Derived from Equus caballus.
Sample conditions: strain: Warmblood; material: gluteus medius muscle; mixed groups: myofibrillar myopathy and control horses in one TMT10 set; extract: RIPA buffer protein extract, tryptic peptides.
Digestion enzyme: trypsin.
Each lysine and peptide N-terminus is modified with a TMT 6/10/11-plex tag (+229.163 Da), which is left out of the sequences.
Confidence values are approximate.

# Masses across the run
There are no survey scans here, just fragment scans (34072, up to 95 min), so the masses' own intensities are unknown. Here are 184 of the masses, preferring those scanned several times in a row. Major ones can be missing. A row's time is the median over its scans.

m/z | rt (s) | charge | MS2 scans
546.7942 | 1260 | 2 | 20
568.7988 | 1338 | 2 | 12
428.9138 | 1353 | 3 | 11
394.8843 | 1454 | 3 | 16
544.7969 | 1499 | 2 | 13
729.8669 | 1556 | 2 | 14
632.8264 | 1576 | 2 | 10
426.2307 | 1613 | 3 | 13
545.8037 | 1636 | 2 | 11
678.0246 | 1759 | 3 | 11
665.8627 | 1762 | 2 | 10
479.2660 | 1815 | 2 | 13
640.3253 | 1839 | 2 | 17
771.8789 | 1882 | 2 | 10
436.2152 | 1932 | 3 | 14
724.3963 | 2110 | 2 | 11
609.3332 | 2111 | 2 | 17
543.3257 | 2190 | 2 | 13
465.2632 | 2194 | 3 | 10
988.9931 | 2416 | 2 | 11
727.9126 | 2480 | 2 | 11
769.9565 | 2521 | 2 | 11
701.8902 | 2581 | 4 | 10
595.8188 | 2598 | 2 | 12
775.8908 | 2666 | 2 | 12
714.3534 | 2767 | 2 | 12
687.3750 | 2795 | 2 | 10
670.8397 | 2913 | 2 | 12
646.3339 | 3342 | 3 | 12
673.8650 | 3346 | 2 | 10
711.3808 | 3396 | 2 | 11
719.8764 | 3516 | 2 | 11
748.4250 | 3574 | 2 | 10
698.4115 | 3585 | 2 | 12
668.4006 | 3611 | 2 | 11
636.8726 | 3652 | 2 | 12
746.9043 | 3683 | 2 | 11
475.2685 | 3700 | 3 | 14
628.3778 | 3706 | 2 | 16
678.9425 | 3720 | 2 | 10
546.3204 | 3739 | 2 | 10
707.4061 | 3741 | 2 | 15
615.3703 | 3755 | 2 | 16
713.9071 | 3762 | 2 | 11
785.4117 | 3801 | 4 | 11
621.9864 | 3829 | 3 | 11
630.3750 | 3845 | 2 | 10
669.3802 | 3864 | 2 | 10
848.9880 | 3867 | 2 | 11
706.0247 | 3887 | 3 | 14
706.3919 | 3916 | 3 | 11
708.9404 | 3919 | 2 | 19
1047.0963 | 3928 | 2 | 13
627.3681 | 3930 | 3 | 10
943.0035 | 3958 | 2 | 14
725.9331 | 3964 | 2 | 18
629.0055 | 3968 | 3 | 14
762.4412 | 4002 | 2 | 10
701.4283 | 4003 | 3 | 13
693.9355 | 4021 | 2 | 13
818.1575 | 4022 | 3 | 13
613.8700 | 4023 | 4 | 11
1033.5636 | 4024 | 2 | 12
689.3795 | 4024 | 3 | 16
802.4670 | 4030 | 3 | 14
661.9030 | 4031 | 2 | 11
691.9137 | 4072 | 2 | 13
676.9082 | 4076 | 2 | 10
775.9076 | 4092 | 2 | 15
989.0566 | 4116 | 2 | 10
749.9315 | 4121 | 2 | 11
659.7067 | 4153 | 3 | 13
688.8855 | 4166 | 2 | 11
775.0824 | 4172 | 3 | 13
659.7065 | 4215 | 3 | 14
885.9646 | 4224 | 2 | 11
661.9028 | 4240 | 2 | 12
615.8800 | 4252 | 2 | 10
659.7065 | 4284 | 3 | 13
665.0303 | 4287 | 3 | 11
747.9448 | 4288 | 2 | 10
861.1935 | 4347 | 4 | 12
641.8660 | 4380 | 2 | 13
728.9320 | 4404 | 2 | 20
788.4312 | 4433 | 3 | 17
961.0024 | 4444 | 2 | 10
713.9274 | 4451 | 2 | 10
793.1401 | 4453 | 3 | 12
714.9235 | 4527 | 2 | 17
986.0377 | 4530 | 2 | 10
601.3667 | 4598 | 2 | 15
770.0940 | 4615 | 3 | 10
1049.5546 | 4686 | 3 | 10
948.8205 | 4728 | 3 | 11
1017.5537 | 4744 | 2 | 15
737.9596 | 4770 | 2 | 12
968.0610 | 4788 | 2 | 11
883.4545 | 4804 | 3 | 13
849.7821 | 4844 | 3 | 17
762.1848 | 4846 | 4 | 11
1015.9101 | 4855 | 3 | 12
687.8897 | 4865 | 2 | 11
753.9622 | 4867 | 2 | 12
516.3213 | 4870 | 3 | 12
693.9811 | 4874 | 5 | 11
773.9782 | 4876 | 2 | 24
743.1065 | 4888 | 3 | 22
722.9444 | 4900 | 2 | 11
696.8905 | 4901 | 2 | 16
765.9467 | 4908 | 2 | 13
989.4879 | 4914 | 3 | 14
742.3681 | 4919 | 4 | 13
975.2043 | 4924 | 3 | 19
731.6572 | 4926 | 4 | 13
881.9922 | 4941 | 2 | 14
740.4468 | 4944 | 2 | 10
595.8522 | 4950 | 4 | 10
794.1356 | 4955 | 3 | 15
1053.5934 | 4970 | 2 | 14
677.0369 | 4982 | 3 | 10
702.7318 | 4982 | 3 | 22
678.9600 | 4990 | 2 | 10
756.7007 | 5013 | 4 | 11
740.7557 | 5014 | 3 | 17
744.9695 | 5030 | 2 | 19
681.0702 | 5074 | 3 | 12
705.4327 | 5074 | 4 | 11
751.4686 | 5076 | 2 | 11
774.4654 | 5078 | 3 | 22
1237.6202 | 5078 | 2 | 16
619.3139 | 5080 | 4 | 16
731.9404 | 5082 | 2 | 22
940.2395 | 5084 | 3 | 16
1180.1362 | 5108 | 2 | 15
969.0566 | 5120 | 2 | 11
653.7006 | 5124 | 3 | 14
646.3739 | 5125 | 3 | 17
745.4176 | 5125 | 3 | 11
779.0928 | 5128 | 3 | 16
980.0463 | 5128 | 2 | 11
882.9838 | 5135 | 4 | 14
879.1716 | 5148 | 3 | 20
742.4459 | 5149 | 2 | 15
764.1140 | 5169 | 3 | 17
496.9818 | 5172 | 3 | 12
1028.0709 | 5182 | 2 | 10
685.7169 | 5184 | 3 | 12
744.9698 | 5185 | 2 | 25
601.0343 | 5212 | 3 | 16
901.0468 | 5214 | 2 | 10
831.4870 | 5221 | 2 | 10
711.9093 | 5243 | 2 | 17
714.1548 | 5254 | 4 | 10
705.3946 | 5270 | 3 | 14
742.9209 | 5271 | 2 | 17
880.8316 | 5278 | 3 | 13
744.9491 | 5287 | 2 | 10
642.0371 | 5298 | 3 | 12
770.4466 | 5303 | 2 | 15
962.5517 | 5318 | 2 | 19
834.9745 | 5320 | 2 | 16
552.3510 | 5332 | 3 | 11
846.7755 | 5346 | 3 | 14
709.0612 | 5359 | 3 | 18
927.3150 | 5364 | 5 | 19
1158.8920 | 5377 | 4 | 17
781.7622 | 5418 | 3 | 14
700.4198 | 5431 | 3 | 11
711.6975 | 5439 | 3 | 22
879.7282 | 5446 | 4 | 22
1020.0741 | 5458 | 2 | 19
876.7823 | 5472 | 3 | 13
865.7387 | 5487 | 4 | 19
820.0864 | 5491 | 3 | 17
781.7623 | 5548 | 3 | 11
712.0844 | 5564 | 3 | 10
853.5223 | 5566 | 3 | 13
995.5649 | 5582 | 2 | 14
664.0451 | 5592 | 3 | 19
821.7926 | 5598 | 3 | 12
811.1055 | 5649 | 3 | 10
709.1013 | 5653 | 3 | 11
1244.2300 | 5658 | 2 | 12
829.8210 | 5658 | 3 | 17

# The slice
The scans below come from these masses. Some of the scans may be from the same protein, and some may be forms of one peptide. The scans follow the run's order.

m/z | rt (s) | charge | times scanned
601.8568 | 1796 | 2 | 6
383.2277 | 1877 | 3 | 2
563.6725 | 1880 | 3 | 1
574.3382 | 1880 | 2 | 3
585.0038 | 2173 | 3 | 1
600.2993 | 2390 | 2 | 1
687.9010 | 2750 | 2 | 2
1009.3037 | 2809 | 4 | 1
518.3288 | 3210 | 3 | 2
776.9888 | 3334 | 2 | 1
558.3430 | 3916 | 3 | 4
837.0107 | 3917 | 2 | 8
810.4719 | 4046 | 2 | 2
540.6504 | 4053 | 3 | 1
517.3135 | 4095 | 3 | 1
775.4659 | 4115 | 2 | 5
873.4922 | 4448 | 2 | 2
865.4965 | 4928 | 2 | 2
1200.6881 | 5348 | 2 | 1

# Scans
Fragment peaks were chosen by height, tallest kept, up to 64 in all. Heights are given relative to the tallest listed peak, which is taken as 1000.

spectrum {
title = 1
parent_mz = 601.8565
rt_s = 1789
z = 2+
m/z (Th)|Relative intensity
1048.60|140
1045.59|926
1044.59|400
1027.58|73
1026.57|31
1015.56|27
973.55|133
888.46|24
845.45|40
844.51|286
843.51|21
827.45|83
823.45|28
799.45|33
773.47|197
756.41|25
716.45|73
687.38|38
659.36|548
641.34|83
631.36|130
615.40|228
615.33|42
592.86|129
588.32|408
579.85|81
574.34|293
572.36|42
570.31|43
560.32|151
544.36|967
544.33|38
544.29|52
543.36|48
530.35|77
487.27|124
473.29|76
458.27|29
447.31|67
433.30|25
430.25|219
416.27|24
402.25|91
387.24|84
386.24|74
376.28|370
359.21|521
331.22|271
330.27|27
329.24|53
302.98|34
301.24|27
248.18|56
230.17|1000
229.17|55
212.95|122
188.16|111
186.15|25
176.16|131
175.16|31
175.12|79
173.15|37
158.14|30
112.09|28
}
Suggested sequence: EAGTAPAK (99%)
Interpreted peaks: cleaved tag 230.17, a1 331.22, b1 359.21, y1 376.28, y6++ 387.24, a2 402.25, b2 430.25, y2 447.31, b3 487.27, y3 544.36, a4 560.32, b4-H2O 570.31, b4 588.32, parent-H2O++ 592.86, y4 615.40, a5 631.36, b5-H2O 641.34, b5 659.36, y5 716.45, b6 756.41, y6 773.47, a7 799.45, b7 827.45, y7 844.51

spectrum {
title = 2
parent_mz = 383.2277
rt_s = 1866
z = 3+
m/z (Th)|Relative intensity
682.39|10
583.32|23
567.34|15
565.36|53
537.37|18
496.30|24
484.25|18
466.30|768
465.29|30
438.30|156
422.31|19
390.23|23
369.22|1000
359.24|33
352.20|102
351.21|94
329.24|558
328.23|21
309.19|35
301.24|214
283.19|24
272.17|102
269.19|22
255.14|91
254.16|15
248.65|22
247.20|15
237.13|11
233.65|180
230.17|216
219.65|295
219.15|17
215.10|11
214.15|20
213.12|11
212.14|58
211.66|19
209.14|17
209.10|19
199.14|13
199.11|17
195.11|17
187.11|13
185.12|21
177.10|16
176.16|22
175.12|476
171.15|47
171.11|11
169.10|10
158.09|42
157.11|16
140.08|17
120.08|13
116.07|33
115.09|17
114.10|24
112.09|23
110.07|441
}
Suggested sequence: VHVVDPPR (99%)
Interpreted peaks: H immonium 110.07, R-NH3 immonium 112.09, y1-H2O 157.11, y1-NH3 158.09, VV-CO internal 171.15, y1 175.12, y3++ 185.12, VD-CO internal 187.11, y5+++ 195.11, VV internal 199.14, HV-CO internal 209.14, VD internal 215.10, cleaved tag 230.17, b2++ 233.65, HV internal 237.13, y2-H2O 254.16, y2-NH3 255.14, y2 272.17, b3++ 283.19, a1 301.24, b1 329.24, y3-H2O 351.21, y3-NH3 352.20, y3 369.22, b5++ 390.23, a2 438.30, b2 466.30, y4 484.25, a3 537.37, b3 565.36, y5 583.32, y6 682.39

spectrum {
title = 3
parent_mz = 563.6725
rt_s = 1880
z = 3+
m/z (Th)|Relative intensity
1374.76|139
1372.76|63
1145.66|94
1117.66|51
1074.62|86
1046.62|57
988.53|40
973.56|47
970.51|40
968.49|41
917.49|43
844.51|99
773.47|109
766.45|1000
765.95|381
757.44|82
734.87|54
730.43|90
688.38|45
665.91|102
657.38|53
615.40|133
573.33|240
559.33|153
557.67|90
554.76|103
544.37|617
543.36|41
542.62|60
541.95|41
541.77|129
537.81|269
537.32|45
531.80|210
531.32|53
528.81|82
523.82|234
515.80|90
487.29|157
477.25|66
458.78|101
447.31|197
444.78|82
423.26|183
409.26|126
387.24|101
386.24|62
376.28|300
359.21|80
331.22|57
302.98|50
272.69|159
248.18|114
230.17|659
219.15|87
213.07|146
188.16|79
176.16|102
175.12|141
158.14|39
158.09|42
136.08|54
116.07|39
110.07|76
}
Against scan 1, the neutral mass is about 486.30 Da heavier. Shared peaks include scan 1's b1, y1, y2, y3, y4, y6, y6++ and y7. Shifted by that mass: that scan's b3 to 973.56 (b5 here), b4 to 1074.62 (b6 here), b5 to 1145.66 (b7 here).
Suggested sequence: EKEAGTAPAK (99%)
Interpreted peaks: cleaved tag 230.17, y3++ 272.69, a1 331.22, b1 359.21, y1 376.28, y6++ 387.24, b3++ 423.26, y2 447.31, b4++ 458.78, b5++ 487.29, b6-H2O++ 528.81, b6++ 537.81, y3 544.37, parent-H2O+++ 557.67, b7++ 573.33, y4 615.40, b9++ 657.38, y9++ 665.91, y6 773.47, y7 844.51, b5 973.56, a6 1046.62, b6 1074.62, a7 1117.66, b7 1145.66

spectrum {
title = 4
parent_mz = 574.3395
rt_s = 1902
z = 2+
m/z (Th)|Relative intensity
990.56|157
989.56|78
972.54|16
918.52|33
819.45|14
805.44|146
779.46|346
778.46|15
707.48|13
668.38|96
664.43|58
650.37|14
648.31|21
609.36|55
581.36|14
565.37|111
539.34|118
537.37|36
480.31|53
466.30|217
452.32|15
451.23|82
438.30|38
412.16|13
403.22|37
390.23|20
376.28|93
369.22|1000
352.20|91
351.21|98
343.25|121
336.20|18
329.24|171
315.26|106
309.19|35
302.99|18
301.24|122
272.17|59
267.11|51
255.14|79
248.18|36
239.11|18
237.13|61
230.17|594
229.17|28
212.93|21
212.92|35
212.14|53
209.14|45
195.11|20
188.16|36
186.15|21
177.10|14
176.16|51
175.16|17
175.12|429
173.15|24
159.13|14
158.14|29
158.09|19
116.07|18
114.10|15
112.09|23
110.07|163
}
The same neutral mass as scan 2, at another charge. The peaks in common include that scan's b1, b2, b3, b5++, y1, y2 and y3.
Suggested sequence: VHVVDPPR (99%)
Interpreted peaks: H immonium 110.07, R-NH3 immonium 112.09, y1-NH3 158.09, y1 175.12, PP internal 195.11, HV-CO internal 209.14, cleaved tag 230.17, HV internal 237.13, y2-NH3 255.14, y2 272.17, a1 301.24, b1 329.24, HVV internal 336.20, y3-H2O 351.21, y3-NH3 352.20, y3 369.22, b5++ 390.23, a2 438.30, HVVD internal 451.23, b2 466.30, a3 537.37, b3 565.37, b4 664.43, b5 779.46, y7 819.45

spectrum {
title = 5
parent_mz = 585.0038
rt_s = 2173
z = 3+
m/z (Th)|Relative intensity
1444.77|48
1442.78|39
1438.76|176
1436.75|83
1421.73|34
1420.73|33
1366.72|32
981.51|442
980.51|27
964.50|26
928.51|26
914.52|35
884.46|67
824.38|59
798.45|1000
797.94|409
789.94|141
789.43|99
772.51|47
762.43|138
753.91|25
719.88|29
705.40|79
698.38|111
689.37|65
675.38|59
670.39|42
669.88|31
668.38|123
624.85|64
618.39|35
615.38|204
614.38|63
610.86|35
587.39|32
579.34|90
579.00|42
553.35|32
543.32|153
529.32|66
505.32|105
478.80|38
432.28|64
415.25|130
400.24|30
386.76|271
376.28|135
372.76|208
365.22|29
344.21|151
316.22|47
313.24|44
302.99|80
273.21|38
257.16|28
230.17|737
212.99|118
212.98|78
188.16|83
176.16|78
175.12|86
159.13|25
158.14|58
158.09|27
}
Suggested sequence: NAKPSEYEK (99%)
Interpreted peaks: cleaved tag 230.17, a1 316.22, b1 344.21, y1 376.28, b3++ 386.76, b2 415.25, b5++ 478.80, y2 505.32, b6++ 543.32, parent-H2O+++ 579.00, parent-NH3+++ 579.34, b7++ 624.85, y3 668.38, y7++ 669.88, y7++ isotope 670.39, b8++ 689.37, y8++ 705.40, b3 772.51, y5 884.46, y6 981.51

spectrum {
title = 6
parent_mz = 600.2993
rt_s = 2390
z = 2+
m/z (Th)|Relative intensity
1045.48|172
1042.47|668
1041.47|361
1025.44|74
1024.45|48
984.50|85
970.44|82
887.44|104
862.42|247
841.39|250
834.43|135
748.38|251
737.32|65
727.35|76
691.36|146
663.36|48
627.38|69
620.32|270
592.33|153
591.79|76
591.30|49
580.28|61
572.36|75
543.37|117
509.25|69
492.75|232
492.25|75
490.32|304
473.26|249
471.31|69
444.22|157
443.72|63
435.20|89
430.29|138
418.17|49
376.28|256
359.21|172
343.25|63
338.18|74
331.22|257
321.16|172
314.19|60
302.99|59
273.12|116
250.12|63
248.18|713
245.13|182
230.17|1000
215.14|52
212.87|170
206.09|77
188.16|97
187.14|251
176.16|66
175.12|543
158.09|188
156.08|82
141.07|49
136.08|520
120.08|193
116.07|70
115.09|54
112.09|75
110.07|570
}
Suggested sequence: ENFAGNYR (99%)
Interpreted peaks: R-NH3 immonium 112.09, F immonium 120.08, Y immonium 136.08, y1-NH3 158.09, y1 175.12, cleaved tag 230.17, y2-NH3 321.16, a1 331.22, y2 338.18, b1 359.21, y3-NH3 435.20, b2 473.26, y4 509.25, y5 580.28, parent-H2O++ 591.30, parent-NH3++ 591.79, a3 592.33, b3 620.32, a4 663.36, b4 691.36, y6 727.35, b5 748.38, a6 834.43, y7 841.39, b6 862.42

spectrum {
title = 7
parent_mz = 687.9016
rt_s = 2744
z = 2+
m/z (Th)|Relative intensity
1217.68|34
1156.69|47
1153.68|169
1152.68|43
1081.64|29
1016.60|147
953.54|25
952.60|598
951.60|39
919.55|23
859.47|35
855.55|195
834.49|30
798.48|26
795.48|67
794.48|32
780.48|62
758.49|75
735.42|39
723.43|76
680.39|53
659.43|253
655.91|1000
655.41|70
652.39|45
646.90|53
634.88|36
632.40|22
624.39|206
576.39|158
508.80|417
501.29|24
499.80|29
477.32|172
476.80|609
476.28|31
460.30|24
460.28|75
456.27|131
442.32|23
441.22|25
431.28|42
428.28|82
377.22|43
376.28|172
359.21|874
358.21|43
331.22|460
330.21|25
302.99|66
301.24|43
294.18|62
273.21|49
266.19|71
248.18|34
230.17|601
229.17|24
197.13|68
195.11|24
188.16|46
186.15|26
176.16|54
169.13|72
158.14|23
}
Suggested sequence: EPPVM(+15.99)VTK (99%)
Interpreted peaks: cleaved tag 230.17, PPV internal 294.18, a1 331.22, b1 359.21, y1 376.28, y6-CH4SO++ 428.28, PPVM(+15.99) internal 441.22, b2 456.27, y6++ 460.28, y2-NH3 460.30, y7-CH4SO++ 476.80, y2 477.32, y7-H2O++ 499.80, y7++ 508.80, y3 576.39, a4 624.39, b4 652.39, parent-CH4SO++ 655.91, y4-CH4SO 659.43, y4 723.43, b5-CH4SO 735.42, y5-CH4SO 758.49, b6-CH4SO 834.49, y6-CH4SO 855.55, y6 919.55, y7-CH4SO 952.60, y7 1016.60

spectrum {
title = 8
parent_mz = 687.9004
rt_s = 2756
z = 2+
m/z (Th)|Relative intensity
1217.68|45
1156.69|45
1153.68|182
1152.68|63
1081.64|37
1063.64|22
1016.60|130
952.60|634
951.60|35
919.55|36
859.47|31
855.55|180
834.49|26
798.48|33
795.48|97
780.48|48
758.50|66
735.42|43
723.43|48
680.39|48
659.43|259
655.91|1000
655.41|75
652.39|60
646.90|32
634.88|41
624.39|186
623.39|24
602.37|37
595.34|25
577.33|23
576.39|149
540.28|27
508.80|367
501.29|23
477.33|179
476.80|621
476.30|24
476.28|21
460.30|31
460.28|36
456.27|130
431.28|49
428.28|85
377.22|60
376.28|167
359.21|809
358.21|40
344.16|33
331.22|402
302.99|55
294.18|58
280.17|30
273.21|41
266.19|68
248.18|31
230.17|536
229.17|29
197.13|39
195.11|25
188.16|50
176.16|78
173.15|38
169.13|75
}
The same precursor as scan 7 and at about the same time. Recurring here: scan 7's y1, y2, y3, y4, y6, y6++, y7 and y7++.
Suggested sequence: EPPVM(+15.99)VTK (99%)
Interpreted peaks: cleaved tag 230.17, PPV internal 294.18, a1 331.22, PVM(+15.99) internal 344.16, b1 359.21, y1 376.28, y6-CH4SO++ 428.28, b2 456.27, y6++ 460.28, y2-NH3 460.30, y7-CH4SO++ 476.80, y2 477.33, y7++ 508.80, PPVM(+15.99)V internal 540.28, y3 576.39, a4 624.39, b4 652.39, parent-CH4SO++ 655.91, y4-CH4SO 659.43, y4 723.43, b5-CH4SO 735.42, y5-CH4SO 758.50, b6-CH4SO 834.49, y6-CH4SO 855.55, y6 919.55, y7-CH4SO 952.60, y7 1016.60

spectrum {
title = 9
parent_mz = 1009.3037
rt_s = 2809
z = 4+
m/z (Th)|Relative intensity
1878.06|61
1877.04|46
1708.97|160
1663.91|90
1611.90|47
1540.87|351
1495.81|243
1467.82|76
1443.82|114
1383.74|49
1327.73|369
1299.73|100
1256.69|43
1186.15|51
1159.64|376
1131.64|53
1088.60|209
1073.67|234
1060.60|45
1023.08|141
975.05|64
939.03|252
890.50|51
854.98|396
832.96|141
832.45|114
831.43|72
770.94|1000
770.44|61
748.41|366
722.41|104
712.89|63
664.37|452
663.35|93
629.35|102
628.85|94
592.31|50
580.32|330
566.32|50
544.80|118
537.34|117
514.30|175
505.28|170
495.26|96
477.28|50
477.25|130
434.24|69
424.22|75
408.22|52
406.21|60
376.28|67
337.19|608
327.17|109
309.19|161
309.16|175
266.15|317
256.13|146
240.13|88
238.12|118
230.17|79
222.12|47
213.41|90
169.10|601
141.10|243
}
Suggested sequence: KEENEAPAPAPAPASAPAPAPAPPSGEPNKEK (99%)
Interpreted peaks: AP-CO internal 141.10, AP internal 169.10, cleaved tag 230.17, PAS-H2O internal 238.12, APA internal 240.13, PAS internal 256.13, PAP internal 266.15, APAS internal 327.17, APAP internal 337.19, y1 376.28, PAPAS internal 424.22, PAPAP internal 434.24, PAPASA internal 495.26, PAPAPA internal 505.28, y10+++ 514.30, y5++ 537.34, b5++ 544.80, b6++ 580.32, b7++ 628.85, b7++ isotope 629.35, b8++ 664.37, b9++ 712.89, y9++ 722.41, b10++ 748.41, y10++ 770.94, b12++ 832.45, b12++ isotope 832.96, y12++ 854.98, y13++ 890.50, y14++ 939.03, y16++ 1023.08, a5 1060.60, y5 1073.67, b5 1088.60, a6 1131.64, b6 1159.64, y20++ 1186.15, b7 1256.69, a8 1299.73, b8 1327.73, y9 1443.82, a10 1467.82, b10 1495.81, y10 1540.87, y11 1611.90, b12 1663.91, y12 1708.97, y14 1877.04, y14 isotope 1878.06

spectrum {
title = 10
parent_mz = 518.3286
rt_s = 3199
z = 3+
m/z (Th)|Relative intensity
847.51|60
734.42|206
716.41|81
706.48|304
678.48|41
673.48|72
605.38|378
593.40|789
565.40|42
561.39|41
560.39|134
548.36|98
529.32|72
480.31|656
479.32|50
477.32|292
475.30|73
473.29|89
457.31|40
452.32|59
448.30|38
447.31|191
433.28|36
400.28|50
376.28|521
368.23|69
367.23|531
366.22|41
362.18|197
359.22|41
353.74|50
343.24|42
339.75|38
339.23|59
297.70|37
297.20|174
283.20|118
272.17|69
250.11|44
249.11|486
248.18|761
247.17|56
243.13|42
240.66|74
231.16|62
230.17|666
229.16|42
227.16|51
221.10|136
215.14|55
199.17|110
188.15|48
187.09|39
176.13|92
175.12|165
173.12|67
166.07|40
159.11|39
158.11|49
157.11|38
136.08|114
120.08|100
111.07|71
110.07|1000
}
Suggested sequence: HILIIEGATK (99%)
Interpreted peaks: H immonium 110.07, IE-CO internal 215.14, cleaved tag 230.17, b2++ 240.66, IE internal 243.13, b3++ 297.20, a1 339.23, b4++ 353.74, b1 367.23, y1 376.28, a2 452.32, y2 477.32, b2 480.31, y3 548.36, a3 565.40, b3 593.40, y4 605.38, b4 706.48, y5-H2O 716.41, y5 734.42, y6 847.51

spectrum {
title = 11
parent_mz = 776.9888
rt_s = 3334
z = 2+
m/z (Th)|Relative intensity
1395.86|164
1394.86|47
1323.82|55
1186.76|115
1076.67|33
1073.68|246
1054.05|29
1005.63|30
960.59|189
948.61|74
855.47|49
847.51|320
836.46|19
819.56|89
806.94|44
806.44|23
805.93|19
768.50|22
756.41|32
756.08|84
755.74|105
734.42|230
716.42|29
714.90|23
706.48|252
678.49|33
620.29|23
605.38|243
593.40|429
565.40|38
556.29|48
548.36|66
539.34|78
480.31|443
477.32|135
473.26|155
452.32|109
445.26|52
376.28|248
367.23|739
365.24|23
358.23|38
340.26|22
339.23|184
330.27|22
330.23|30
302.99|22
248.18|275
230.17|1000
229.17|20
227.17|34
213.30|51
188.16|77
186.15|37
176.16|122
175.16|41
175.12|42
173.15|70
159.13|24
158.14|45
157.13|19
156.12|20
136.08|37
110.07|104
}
The same neutral mass as scan 10, at another charge, but 2 min later. Recurring here: that scan's b3, b4, y1, y2, y3, y4, y5 and y6.
Suggested sequence: HILIIEGATK (99%)
Interpreted peaks: H immonium 110.07, IL internal 227.17, cleaved tag 230.17, a1 339.23, ILI internal 340.26, b1 367.23, y1 376.28, a2 452.32, y2 477.32, b2 480.31, y3 548.36, a3 565.40, b3 593.40, y4 605.38, a4 678.49, b4 706.48, y5-H2O 716.42, y5 734.42, b5 819.56, y6 847.51, b6 948.61, y7 960.59, b7 1005.63, y8 1073.68, b8 1076.67, y9 1186.76

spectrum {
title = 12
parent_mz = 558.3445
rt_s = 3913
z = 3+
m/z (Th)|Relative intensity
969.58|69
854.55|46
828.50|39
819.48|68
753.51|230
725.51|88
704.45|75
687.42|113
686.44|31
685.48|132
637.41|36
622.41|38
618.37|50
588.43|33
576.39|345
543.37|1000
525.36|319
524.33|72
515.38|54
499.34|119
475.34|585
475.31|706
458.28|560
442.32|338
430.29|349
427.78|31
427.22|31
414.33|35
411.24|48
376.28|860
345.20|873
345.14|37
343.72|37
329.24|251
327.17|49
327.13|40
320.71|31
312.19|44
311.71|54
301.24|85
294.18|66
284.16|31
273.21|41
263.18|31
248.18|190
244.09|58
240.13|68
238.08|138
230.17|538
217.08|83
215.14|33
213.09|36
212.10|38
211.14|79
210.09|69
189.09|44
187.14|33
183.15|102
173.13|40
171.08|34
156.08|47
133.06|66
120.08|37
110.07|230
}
Suggested sequence: VLTPLTDQTVK (99%)
Interpreted peaks: PL-CO internal 183.15, LT-CO internal 187.14, TD-CO internal 189.09, PL internal 211.14, LT internal 215.14, TD internal 217.08, cleaved tag 230.17, DQ internal 244.09, LTP-H2O internal 294.18, a1 301.24, LTP internal 312.19, TDQ-H2O internal 327.13, b1 329.24, y4-H2O++ 343.72, TDQ internal 345.14, y1 376.28, y9+++ 411.24, a2 414.33, PLTD internal 427.22, b2 442.32, y2 475.34, a3 515.38, b3-H2O 525.36, b3 543.37, y3 576.39, b4-H2O 622.41, y4-H2O 686.44, y4-NH3 687.42, y4 704.45, a5 725.51, b5 753.51, y5 819.48, b6 854.55, b7 969.58

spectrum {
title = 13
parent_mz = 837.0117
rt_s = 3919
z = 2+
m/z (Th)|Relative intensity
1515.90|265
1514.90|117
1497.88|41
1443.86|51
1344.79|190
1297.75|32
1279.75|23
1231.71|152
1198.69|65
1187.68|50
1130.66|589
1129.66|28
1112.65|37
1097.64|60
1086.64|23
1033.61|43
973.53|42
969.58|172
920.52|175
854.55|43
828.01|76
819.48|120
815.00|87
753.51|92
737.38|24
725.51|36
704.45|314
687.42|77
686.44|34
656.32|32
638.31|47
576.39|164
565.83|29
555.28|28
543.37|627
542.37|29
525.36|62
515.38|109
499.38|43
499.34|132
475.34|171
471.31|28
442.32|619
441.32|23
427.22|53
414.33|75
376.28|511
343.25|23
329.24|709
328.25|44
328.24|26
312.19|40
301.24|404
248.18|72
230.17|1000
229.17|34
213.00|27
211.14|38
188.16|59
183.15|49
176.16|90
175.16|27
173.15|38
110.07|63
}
Same neutral mass as scan 12, in a different charge state and at about the same time. The peaks in common include that scan's b5, b6, b7, y1, y2, y3, y4 and y5.
Suggested sequence: VLTPLTDQTVK (99%)
Interpreted peaks: PL-CO internal 183.15, PL internal 211.14, cleaved tag 230.17, a1 301.24, LTP internal 312.19, b1 329.24, y1 376.28, a2 414.33, PLTD internal 427.22, b2 442.32, y2 475.34, a3 515.38, b3-H2O 525.36, b3 543.37, PLTDQ internal 555.28, y8++ 565.83, y3 576.39, PLTDQT internal 656.32, y4-H2O 686.44, y4-NH3 687.42, y4 704.45, a5 725.51, b5 753.51, y5 819.48, parent-H2O++ 828.01, b6 854.55, y6 920.52, b7 969.58, y7 1033.61, b8 1097.64, y8-H2O 1112.65, y8 1130.66, b9 1198.69, y9 1231.71, b10-H2O 1279.75, b10 1297.75, y10 1344.79

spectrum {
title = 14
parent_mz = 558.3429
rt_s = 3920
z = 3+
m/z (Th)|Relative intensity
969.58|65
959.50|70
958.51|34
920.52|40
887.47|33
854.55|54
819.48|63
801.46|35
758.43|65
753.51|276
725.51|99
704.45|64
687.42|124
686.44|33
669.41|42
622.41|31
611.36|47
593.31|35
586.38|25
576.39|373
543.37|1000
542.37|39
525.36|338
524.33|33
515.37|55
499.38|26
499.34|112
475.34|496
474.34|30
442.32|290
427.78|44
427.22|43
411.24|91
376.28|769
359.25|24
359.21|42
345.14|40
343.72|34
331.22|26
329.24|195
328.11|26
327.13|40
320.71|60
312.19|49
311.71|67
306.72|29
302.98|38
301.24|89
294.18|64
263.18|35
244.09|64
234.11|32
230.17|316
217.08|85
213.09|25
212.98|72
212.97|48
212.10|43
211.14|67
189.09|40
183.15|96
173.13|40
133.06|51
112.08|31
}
The same neutral mass as scan 13, in a different charge state and at about the same time. Recurring here: that scan's b6, b7, y1, y2, y3, y4, y5 and y6.
Suggested sequence: VLTPLTDQTVK (99%)
Interpreted peaks: PL-CO internal 183.15, TD-CO internal 189.09, PL internal 211.14, TD internal 217.08, cleaved tag 230.17, DQ internal 244.09, LTP-H2O internal 294.18, a1 301.24, LTP internal 312.19, TDQ-H2O internal 327.13, b1 329.24, y4-H2O++ 343.72, TDQ internal 345.14, y1-NH3 359.25, y1 376.28, y9+++ 411.24, PLTD internal 427.22, b2 442.32, y2 475.34, a3 515.37, b3-H2O 525.36, b3 543.37, y3 576.39, b4-H2O 622.41, y4-H2O 686.44, y4-NH3 687.42, y4 704.45, a5 725.51, b5 753.51, y5-H2O 801.46, y5 819.48, b6 854.55, y6 920.52, b7 969.58

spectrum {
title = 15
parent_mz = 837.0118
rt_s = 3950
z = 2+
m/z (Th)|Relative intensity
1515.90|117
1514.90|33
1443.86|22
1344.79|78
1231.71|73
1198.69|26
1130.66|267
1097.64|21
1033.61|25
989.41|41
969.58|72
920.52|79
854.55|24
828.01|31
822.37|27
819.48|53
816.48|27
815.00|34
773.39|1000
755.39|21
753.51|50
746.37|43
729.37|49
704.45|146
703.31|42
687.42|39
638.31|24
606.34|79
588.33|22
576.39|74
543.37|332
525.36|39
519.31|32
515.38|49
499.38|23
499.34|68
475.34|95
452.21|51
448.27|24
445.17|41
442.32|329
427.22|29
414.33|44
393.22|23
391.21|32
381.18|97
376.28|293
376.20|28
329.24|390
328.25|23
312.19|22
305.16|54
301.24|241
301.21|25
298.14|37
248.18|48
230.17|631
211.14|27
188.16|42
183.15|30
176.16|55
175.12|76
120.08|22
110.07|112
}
Same precursor as scan 13. Recurring here: scan 13's y3, y4, y5, y6, y7, y8, y9 and y10.
Suggested sequence: VLTPLTDQTVK (99%)
Interpreted peaks: PL-CO internal 183.15, PL internal 211.14, cleaved tag 230.17, a1 301.24, LTP internal 312.19, b1 329.24, y1 376.28, a2 414.33, PLTD internal 427.22, b2 442.32, y2 475.34, a3 515.38, b3-H2O 525.36, b3 543.37, y3 576.39, y4-NH3 687.42, y4 704.45, b5 753.51, y5 819.48, parent-H2O++ 828.01, b6 854.55, y6 920.52, b7 969.58, y7 1033.61, b8 1097.64, y8 1130.66, b9 1198.69, y9 1231.71, y10 1344.79

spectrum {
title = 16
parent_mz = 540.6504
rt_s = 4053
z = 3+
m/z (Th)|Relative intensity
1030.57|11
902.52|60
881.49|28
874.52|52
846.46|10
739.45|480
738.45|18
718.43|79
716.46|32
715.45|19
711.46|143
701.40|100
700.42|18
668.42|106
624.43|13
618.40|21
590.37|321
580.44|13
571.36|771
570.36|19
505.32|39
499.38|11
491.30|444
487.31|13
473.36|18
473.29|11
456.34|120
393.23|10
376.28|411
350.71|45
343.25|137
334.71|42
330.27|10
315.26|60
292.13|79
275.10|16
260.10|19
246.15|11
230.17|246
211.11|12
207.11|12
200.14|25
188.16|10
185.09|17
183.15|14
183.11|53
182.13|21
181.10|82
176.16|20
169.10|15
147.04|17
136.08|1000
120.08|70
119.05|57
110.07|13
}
Suggested sequence: ILDPAYQVDK (99%)
Interpreted peaks: Y immonium 136.08, PA internal 169.10, cleaved tag 230.17, y2++ 246.15, YQ internal 292.13, a1 315.26, b1 343.25, y4-H2O++ 350.71, y1 376.28, b2 456.34, y2-H2O 473.29, y2 491.30, b3 571.36, y3 590.37, b4 668.42, y4-H2O 700.42, y4-NH3 701.40, a5 711.46, y4 718.43, b5 739.45, a6 874.52, y5 881.49, b6 902.52, b7 1030.57

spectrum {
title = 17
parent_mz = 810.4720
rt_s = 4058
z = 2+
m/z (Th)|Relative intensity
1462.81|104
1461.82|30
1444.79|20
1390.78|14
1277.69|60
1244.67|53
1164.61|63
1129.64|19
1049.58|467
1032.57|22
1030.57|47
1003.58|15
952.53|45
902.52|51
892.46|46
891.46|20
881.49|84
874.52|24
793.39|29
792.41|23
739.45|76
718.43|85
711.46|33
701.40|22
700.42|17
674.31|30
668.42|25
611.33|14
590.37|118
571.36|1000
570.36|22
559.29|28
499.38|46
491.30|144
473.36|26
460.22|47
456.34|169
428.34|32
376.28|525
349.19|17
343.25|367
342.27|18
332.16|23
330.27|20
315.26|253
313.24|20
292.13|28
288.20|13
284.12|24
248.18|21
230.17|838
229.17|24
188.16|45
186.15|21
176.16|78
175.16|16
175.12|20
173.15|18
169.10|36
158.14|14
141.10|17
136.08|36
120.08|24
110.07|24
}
Same neutral mass as scan 16, in a different charge state and at about the same time. The peaks in common include scan 16's b5, b6, b7, y1, y2, y3, y4 and y5.
Suggested sequence: ILDPAYQVDK (99%)
Interpreted peaks: Y immonium 136.08, PA-CO internal 141.10, PA internal 169.10, cleaved tag 230.17, DPA internal 284.12, YQ internal 292.13, a1 315.26, PAY internal 332.16, b1 343.25, y1 376.28, a2 428.34, b2 456.34, PAYQ internal 460.22, y2 491.30, PAYQV internal 559.29, b3 571.36, y3 590.37, b4 668.42, PAYQVD internal 674.31, y4-H2O 700.42, y4-NH3 701.40, a5 711.46, y4 718.43, b5 739.45, a6 874.52, y5 881.49, b6 902.52, y6 952.53, b7 1030.57, y7 1049.58, b8 1129.64, y8 1164.61, b9 1244.67, y9 1277.69

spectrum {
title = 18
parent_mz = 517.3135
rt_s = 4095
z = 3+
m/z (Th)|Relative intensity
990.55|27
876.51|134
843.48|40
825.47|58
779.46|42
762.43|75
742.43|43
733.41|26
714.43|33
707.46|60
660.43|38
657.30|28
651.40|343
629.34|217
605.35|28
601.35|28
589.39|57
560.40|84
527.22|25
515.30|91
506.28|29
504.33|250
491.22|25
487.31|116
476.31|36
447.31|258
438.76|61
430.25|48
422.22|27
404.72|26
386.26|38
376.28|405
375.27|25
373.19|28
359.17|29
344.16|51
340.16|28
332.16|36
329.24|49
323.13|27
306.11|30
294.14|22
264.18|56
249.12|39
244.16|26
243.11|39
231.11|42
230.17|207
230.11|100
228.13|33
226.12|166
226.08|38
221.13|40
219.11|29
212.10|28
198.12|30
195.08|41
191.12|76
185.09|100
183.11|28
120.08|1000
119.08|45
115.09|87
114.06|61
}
Suggested sequence: VGENITFIAK (99%)
Interpreted peaks: F immonium 120.08, TF-CO internal 221.13, NI internal 228.13, cleaved tag 230.17, TF-H2O internal 231.11, TF internal 249.12, b1 329.24, y1 376.28, b2 386.26, y2 447.31, a3 487.31, b3 515.30, y3 560.40, a4 601.35, b4 629.34, y4 707.46, a5 714.43, b5 742.43, b6-H2O 825.47, b6 843.48, b7 990.55

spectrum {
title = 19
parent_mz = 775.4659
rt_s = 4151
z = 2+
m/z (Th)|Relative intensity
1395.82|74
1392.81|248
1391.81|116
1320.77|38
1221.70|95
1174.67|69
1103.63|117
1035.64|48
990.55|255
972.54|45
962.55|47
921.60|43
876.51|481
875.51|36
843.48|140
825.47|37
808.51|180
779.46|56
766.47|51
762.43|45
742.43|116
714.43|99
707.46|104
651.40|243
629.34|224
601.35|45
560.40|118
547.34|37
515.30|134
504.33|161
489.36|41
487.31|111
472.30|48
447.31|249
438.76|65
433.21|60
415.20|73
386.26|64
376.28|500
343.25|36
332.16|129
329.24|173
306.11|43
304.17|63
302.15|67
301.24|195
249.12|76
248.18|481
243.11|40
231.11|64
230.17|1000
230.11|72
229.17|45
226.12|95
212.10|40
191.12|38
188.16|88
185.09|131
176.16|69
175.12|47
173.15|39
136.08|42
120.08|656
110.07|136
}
Same neutral mass as scan 18, in a different charge state. The peaks in common include that scan's b4, b5, b6, b7, y1, y2, y3 and y4.
Suggested sequence: VGENITFIAK (99%)
Interpreted peaks: F immonium 120.08, cleaved tag 230.17, TF-H2O internal 231.11, TF internal 249.12, a1 301.24, b1 329.24, y1 376.28, b2 386.26, y2 447.31, a3 487.31, b3 515.30, y3 560.40, a4 601.35, b4 629.34, y4 707.46, a5 714.43, b5 742.43, parent-H2O++ 766.47, y5 808.51, b6-H2O 825.47, b6 843.48, y6 921.60, a7 962.55, b7-H2O 972.54, b7 990.55, y7 1035.64, b8 1103.63, b9 1174.67, y9 1221.70

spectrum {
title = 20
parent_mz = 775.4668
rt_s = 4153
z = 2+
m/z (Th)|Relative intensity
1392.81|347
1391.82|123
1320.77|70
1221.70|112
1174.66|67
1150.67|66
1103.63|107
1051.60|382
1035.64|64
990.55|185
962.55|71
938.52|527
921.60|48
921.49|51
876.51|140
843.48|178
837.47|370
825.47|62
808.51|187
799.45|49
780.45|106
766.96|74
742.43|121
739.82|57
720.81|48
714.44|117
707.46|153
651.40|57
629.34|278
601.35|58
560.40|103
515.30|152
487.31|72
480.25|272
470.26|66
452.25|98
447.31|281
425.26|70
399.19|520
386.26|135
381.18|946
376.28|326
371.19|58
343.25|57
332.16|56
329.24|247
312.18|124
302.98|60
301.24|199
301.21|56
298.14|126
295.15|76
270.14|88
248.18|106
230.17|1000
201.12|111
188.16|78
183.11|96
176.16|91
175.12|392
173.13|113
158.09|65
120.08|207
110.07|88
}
Same neutral mass as scan 18, at another charge. The peaks in common include scan 18's b4, b5, b6, b7, y1, y2, y3 and y4.
Suggested sequence: VGENITFIAK (99%)
Interpreted peaks: F immonium 120.08, cleaved tag 230.17, a1 301.24, b1 329.24, y1 376.28, b2 386.26, y2 447.31, a3 487.31, b3 515.30, y3 560.40, a4 601.35, b4 629.34, y4 707.46, a5 714.44, b5 742.43, parent-NH3++ 766.96, y5 808.51, b6-H2O 825.47, b6 843.48, y6 921.60, a7 962.55, b7 990.55, y7 1035.64, b8 1103.63, b9 1174.66, y9 1221.70

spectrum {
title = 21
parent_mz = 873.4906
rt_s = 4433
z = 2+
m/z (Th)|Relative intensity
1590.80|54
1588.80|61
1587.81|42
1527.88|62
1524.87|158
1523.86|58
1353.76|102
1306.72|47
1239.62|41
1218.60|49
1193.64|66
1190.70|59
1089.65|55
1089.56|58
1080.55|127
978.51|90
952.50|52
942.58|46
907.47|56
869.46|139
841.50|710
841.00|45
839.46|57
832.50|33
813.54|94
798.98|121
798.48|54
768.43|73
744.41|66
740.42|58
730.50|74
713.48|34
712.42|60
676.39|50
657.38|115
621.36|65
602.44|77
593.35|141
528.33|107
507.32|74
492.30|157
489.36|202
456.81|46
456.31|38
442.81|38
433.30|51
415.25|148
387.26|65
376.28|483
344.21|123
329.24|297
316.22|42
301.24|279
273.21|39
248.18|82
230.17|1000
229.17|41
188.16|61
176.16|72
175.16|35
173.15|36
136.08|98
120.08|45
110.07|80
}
Suggested sequence: VYTFEM(+15.99)QIIK (99%)
Interpreted peaks: F immonium 120.08, Y immonium 136.08, cleaved tag 230.17, a1 301.24, b1 329.24, y1 376.28, y2 489.36, b2 492.30, b3 593.35, y3 602.44, a4 712.42, y4-NH3 713.48, y4 730.50, b4 740.42, y5-CH4SO 813.54, parent-CH4SO++ 841.50, b5 869.46, y6-CH4SO 942.58, b6-CH4SO 952.50, b7-CH4SO 1080.55, y7-CH4SO 1089.65, y8-CH4SO 1190.70, b8-CH4SO 1193.64, b8-H2O 1239.62, b9-CH4SO 1306.72, y9-CH4SO 1353.76
Likely interfering peptide: NALESYAFNMK (2+, m/z 873.46): b2 415.25, y2 507.32, b3 528.33, y3 621.36, b4 657.38, b5 744.41, y4 768.43, y5 839.46, b6 907.47, b7 978.51, y7 1089.56, y8 1218.60

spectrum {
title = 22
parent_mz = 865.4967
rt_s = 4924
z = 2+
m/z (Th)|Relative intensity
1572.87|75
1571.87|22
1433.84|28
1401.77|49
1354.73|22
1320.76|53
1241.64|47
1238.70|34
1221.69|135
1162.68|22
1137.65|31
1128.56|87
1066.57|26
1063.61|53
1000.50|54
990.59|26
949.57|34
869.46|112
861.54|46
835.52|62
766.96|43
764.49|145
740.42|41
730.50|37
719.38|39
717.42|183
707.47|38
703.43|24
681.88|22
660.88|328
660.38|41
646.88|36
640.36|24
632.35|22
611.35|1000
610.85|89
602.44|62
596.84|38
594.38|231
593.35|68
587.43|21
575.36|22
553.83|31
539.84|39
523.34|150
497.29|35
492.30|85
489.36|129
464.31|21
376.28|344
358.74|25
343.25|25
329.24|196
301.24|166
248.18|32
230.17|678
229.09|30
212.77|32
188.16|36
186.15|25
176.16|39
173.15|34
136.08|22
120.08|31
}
Against scan 21, the neutral mass is about 15.99 Da lighter. Shared peaks include that scan's b2, b3, b4, b5, y1, y2, y3 and y4.
Suggested sequence: VYTFEMQIIK (99%)
Interpreted peaks: F immonium 120.08, Y immonium 136.08, cleaved tag 230.17, a1 301.24, b1 329.24, y1 376.28, a2 464.31, y2 489.36, b2 492.30, b3 593.35, y3 602.44, y8-H2O++ 610.85, y4 730.50, b4 740.42, y5 861.54, b5 869.46, y6 990.59, b6 1000.50, b7 1128.56, y7 1137.65, y8 1238.70, b8 1241.64, b9 1354.73, y9 1401.77
Likely interfering peptide: KEYGGLDVLVNNAGIAFK (3+, m/z 865.83): y2 523.34, y3 594.38, y4 707.47, y5 764.49, y6 835.52, y7 949.57, y8 1063.61, y9 1162.68, b7 1221.69, b8 1320.76, b9 1433.84

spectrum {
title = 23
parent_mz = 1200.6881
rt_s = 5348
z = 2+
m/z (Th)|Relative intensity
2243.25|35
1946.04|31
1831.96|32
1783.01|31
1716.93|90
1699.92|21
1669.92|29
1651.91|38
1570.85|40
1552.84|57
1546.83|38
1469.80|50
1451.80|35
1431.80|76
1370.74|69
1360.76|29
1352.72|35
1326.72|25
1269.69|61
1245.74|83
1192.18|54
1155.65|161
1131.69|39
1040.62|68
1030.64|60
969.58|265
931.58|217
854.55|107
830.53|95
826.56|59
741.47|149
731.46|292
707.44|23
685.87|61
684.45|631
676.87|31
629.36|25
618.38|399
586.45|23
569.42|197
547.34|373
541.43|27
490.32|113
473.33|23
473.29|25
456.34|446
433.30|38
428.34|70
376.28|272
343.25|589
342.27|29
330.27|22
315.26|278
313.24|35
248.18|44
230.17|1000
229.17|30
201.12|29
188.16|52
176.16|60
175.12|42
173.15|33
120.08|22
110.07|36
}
Suggested sequence: IILDGLDADNTVTVIAGNK (99%)
Interpreted peaks: TV internal 201.12, cleaved tag 230.17, a1 315.26, b1 343.25, y1 376.28, a2 428.34, b2 456.34, y2-NH3 473.29, y2 490.32, a3 541.43, y3 547.34, b3 569.42, y4 618.38, b4 684.45, y5 731.46, b5 741.47, a6 826.56, y6 830.53, b6 854.55, y7 931.58, b7 969.58, y8 1030.64, b8 1040.62, y9 1131.69, b9 1155.65, parent-NH3++ 1192.18, y10 1245.74, b10 1269.69, b11-H2O 1352.72, y11 1360.76, b11 1370.74, y12 1431.80, b12-H2O 1451.80, b12 1469.80, y13 1546.83, b13-H2O 1552.84, b13 1570.85, b14-H2O 1651.91, b14 1669.92, y15 1716.93, b15 1783.01, y16 1831.96

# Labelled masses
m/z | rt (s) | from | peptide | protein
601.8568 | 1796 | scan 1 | EAGTAPAK | MYBPC1
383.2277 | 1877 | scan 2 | VHVVDPPR | MYBPC1
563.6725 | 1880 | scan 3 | EKEAGTAPAK | MYBPC1
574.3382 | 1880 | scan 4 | VHVVDPPR | MYBPC1
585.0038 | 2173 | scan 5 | NAKPSEYEK | MYBPC1
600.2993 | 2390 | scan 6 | ENFAGNYR | MYBPC1
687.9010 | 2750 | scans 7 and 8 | EPPVM(+15.99)VTK | MYBPC1
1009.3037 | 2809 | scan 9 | KEENEAPAPAPAPASAPAPAPAPPSGEPNKEK | MYBPC1
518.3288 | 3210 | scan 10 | HILIIEGATK | MYBPC1
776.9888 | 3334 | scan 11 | HILIIEGATK | MYBPC1
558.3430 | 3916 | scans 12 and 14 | VLTPLTDQTVK | MYBPC1
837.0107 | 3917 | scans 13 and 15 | VLTPLTDQTVK | MYBPC1
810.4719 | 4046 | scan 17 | ILDPAYQVDK | MYBPC1
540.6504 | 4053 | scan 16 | ILDPAYQVDK | MYBPC1
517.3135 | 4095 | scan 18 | VGENITFIAK | MYBPC1
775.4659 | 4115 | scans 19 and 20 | VGENITFIAK | MYBPC1
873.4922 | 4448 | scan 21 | VYTFEM(+15.99)QIIK | MYBPC1
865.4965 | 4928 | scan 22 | VYTFEMQIIK | MYBPC1
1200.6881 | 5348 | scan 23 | IILDGLDADNTVTVIAGNK | MYBPC1

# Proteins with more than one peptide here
- Scans 1, 2, 3, 4, 5, 6, 7, 8, 9, 10, 11, 12, 13, 14, 15, 16, 17, 18, 19, 20, 21, 22 and 23: 13 peptides of Myosin-binding protein C, slow-type (MYBPC1, A0A3Q2L3W6). These scans cover residues 7-46, 108-117, 159-168, 171-178, 253-261, 294-303, 376-383, 435-444, 472-482 and 553-579 of its 1189 residues.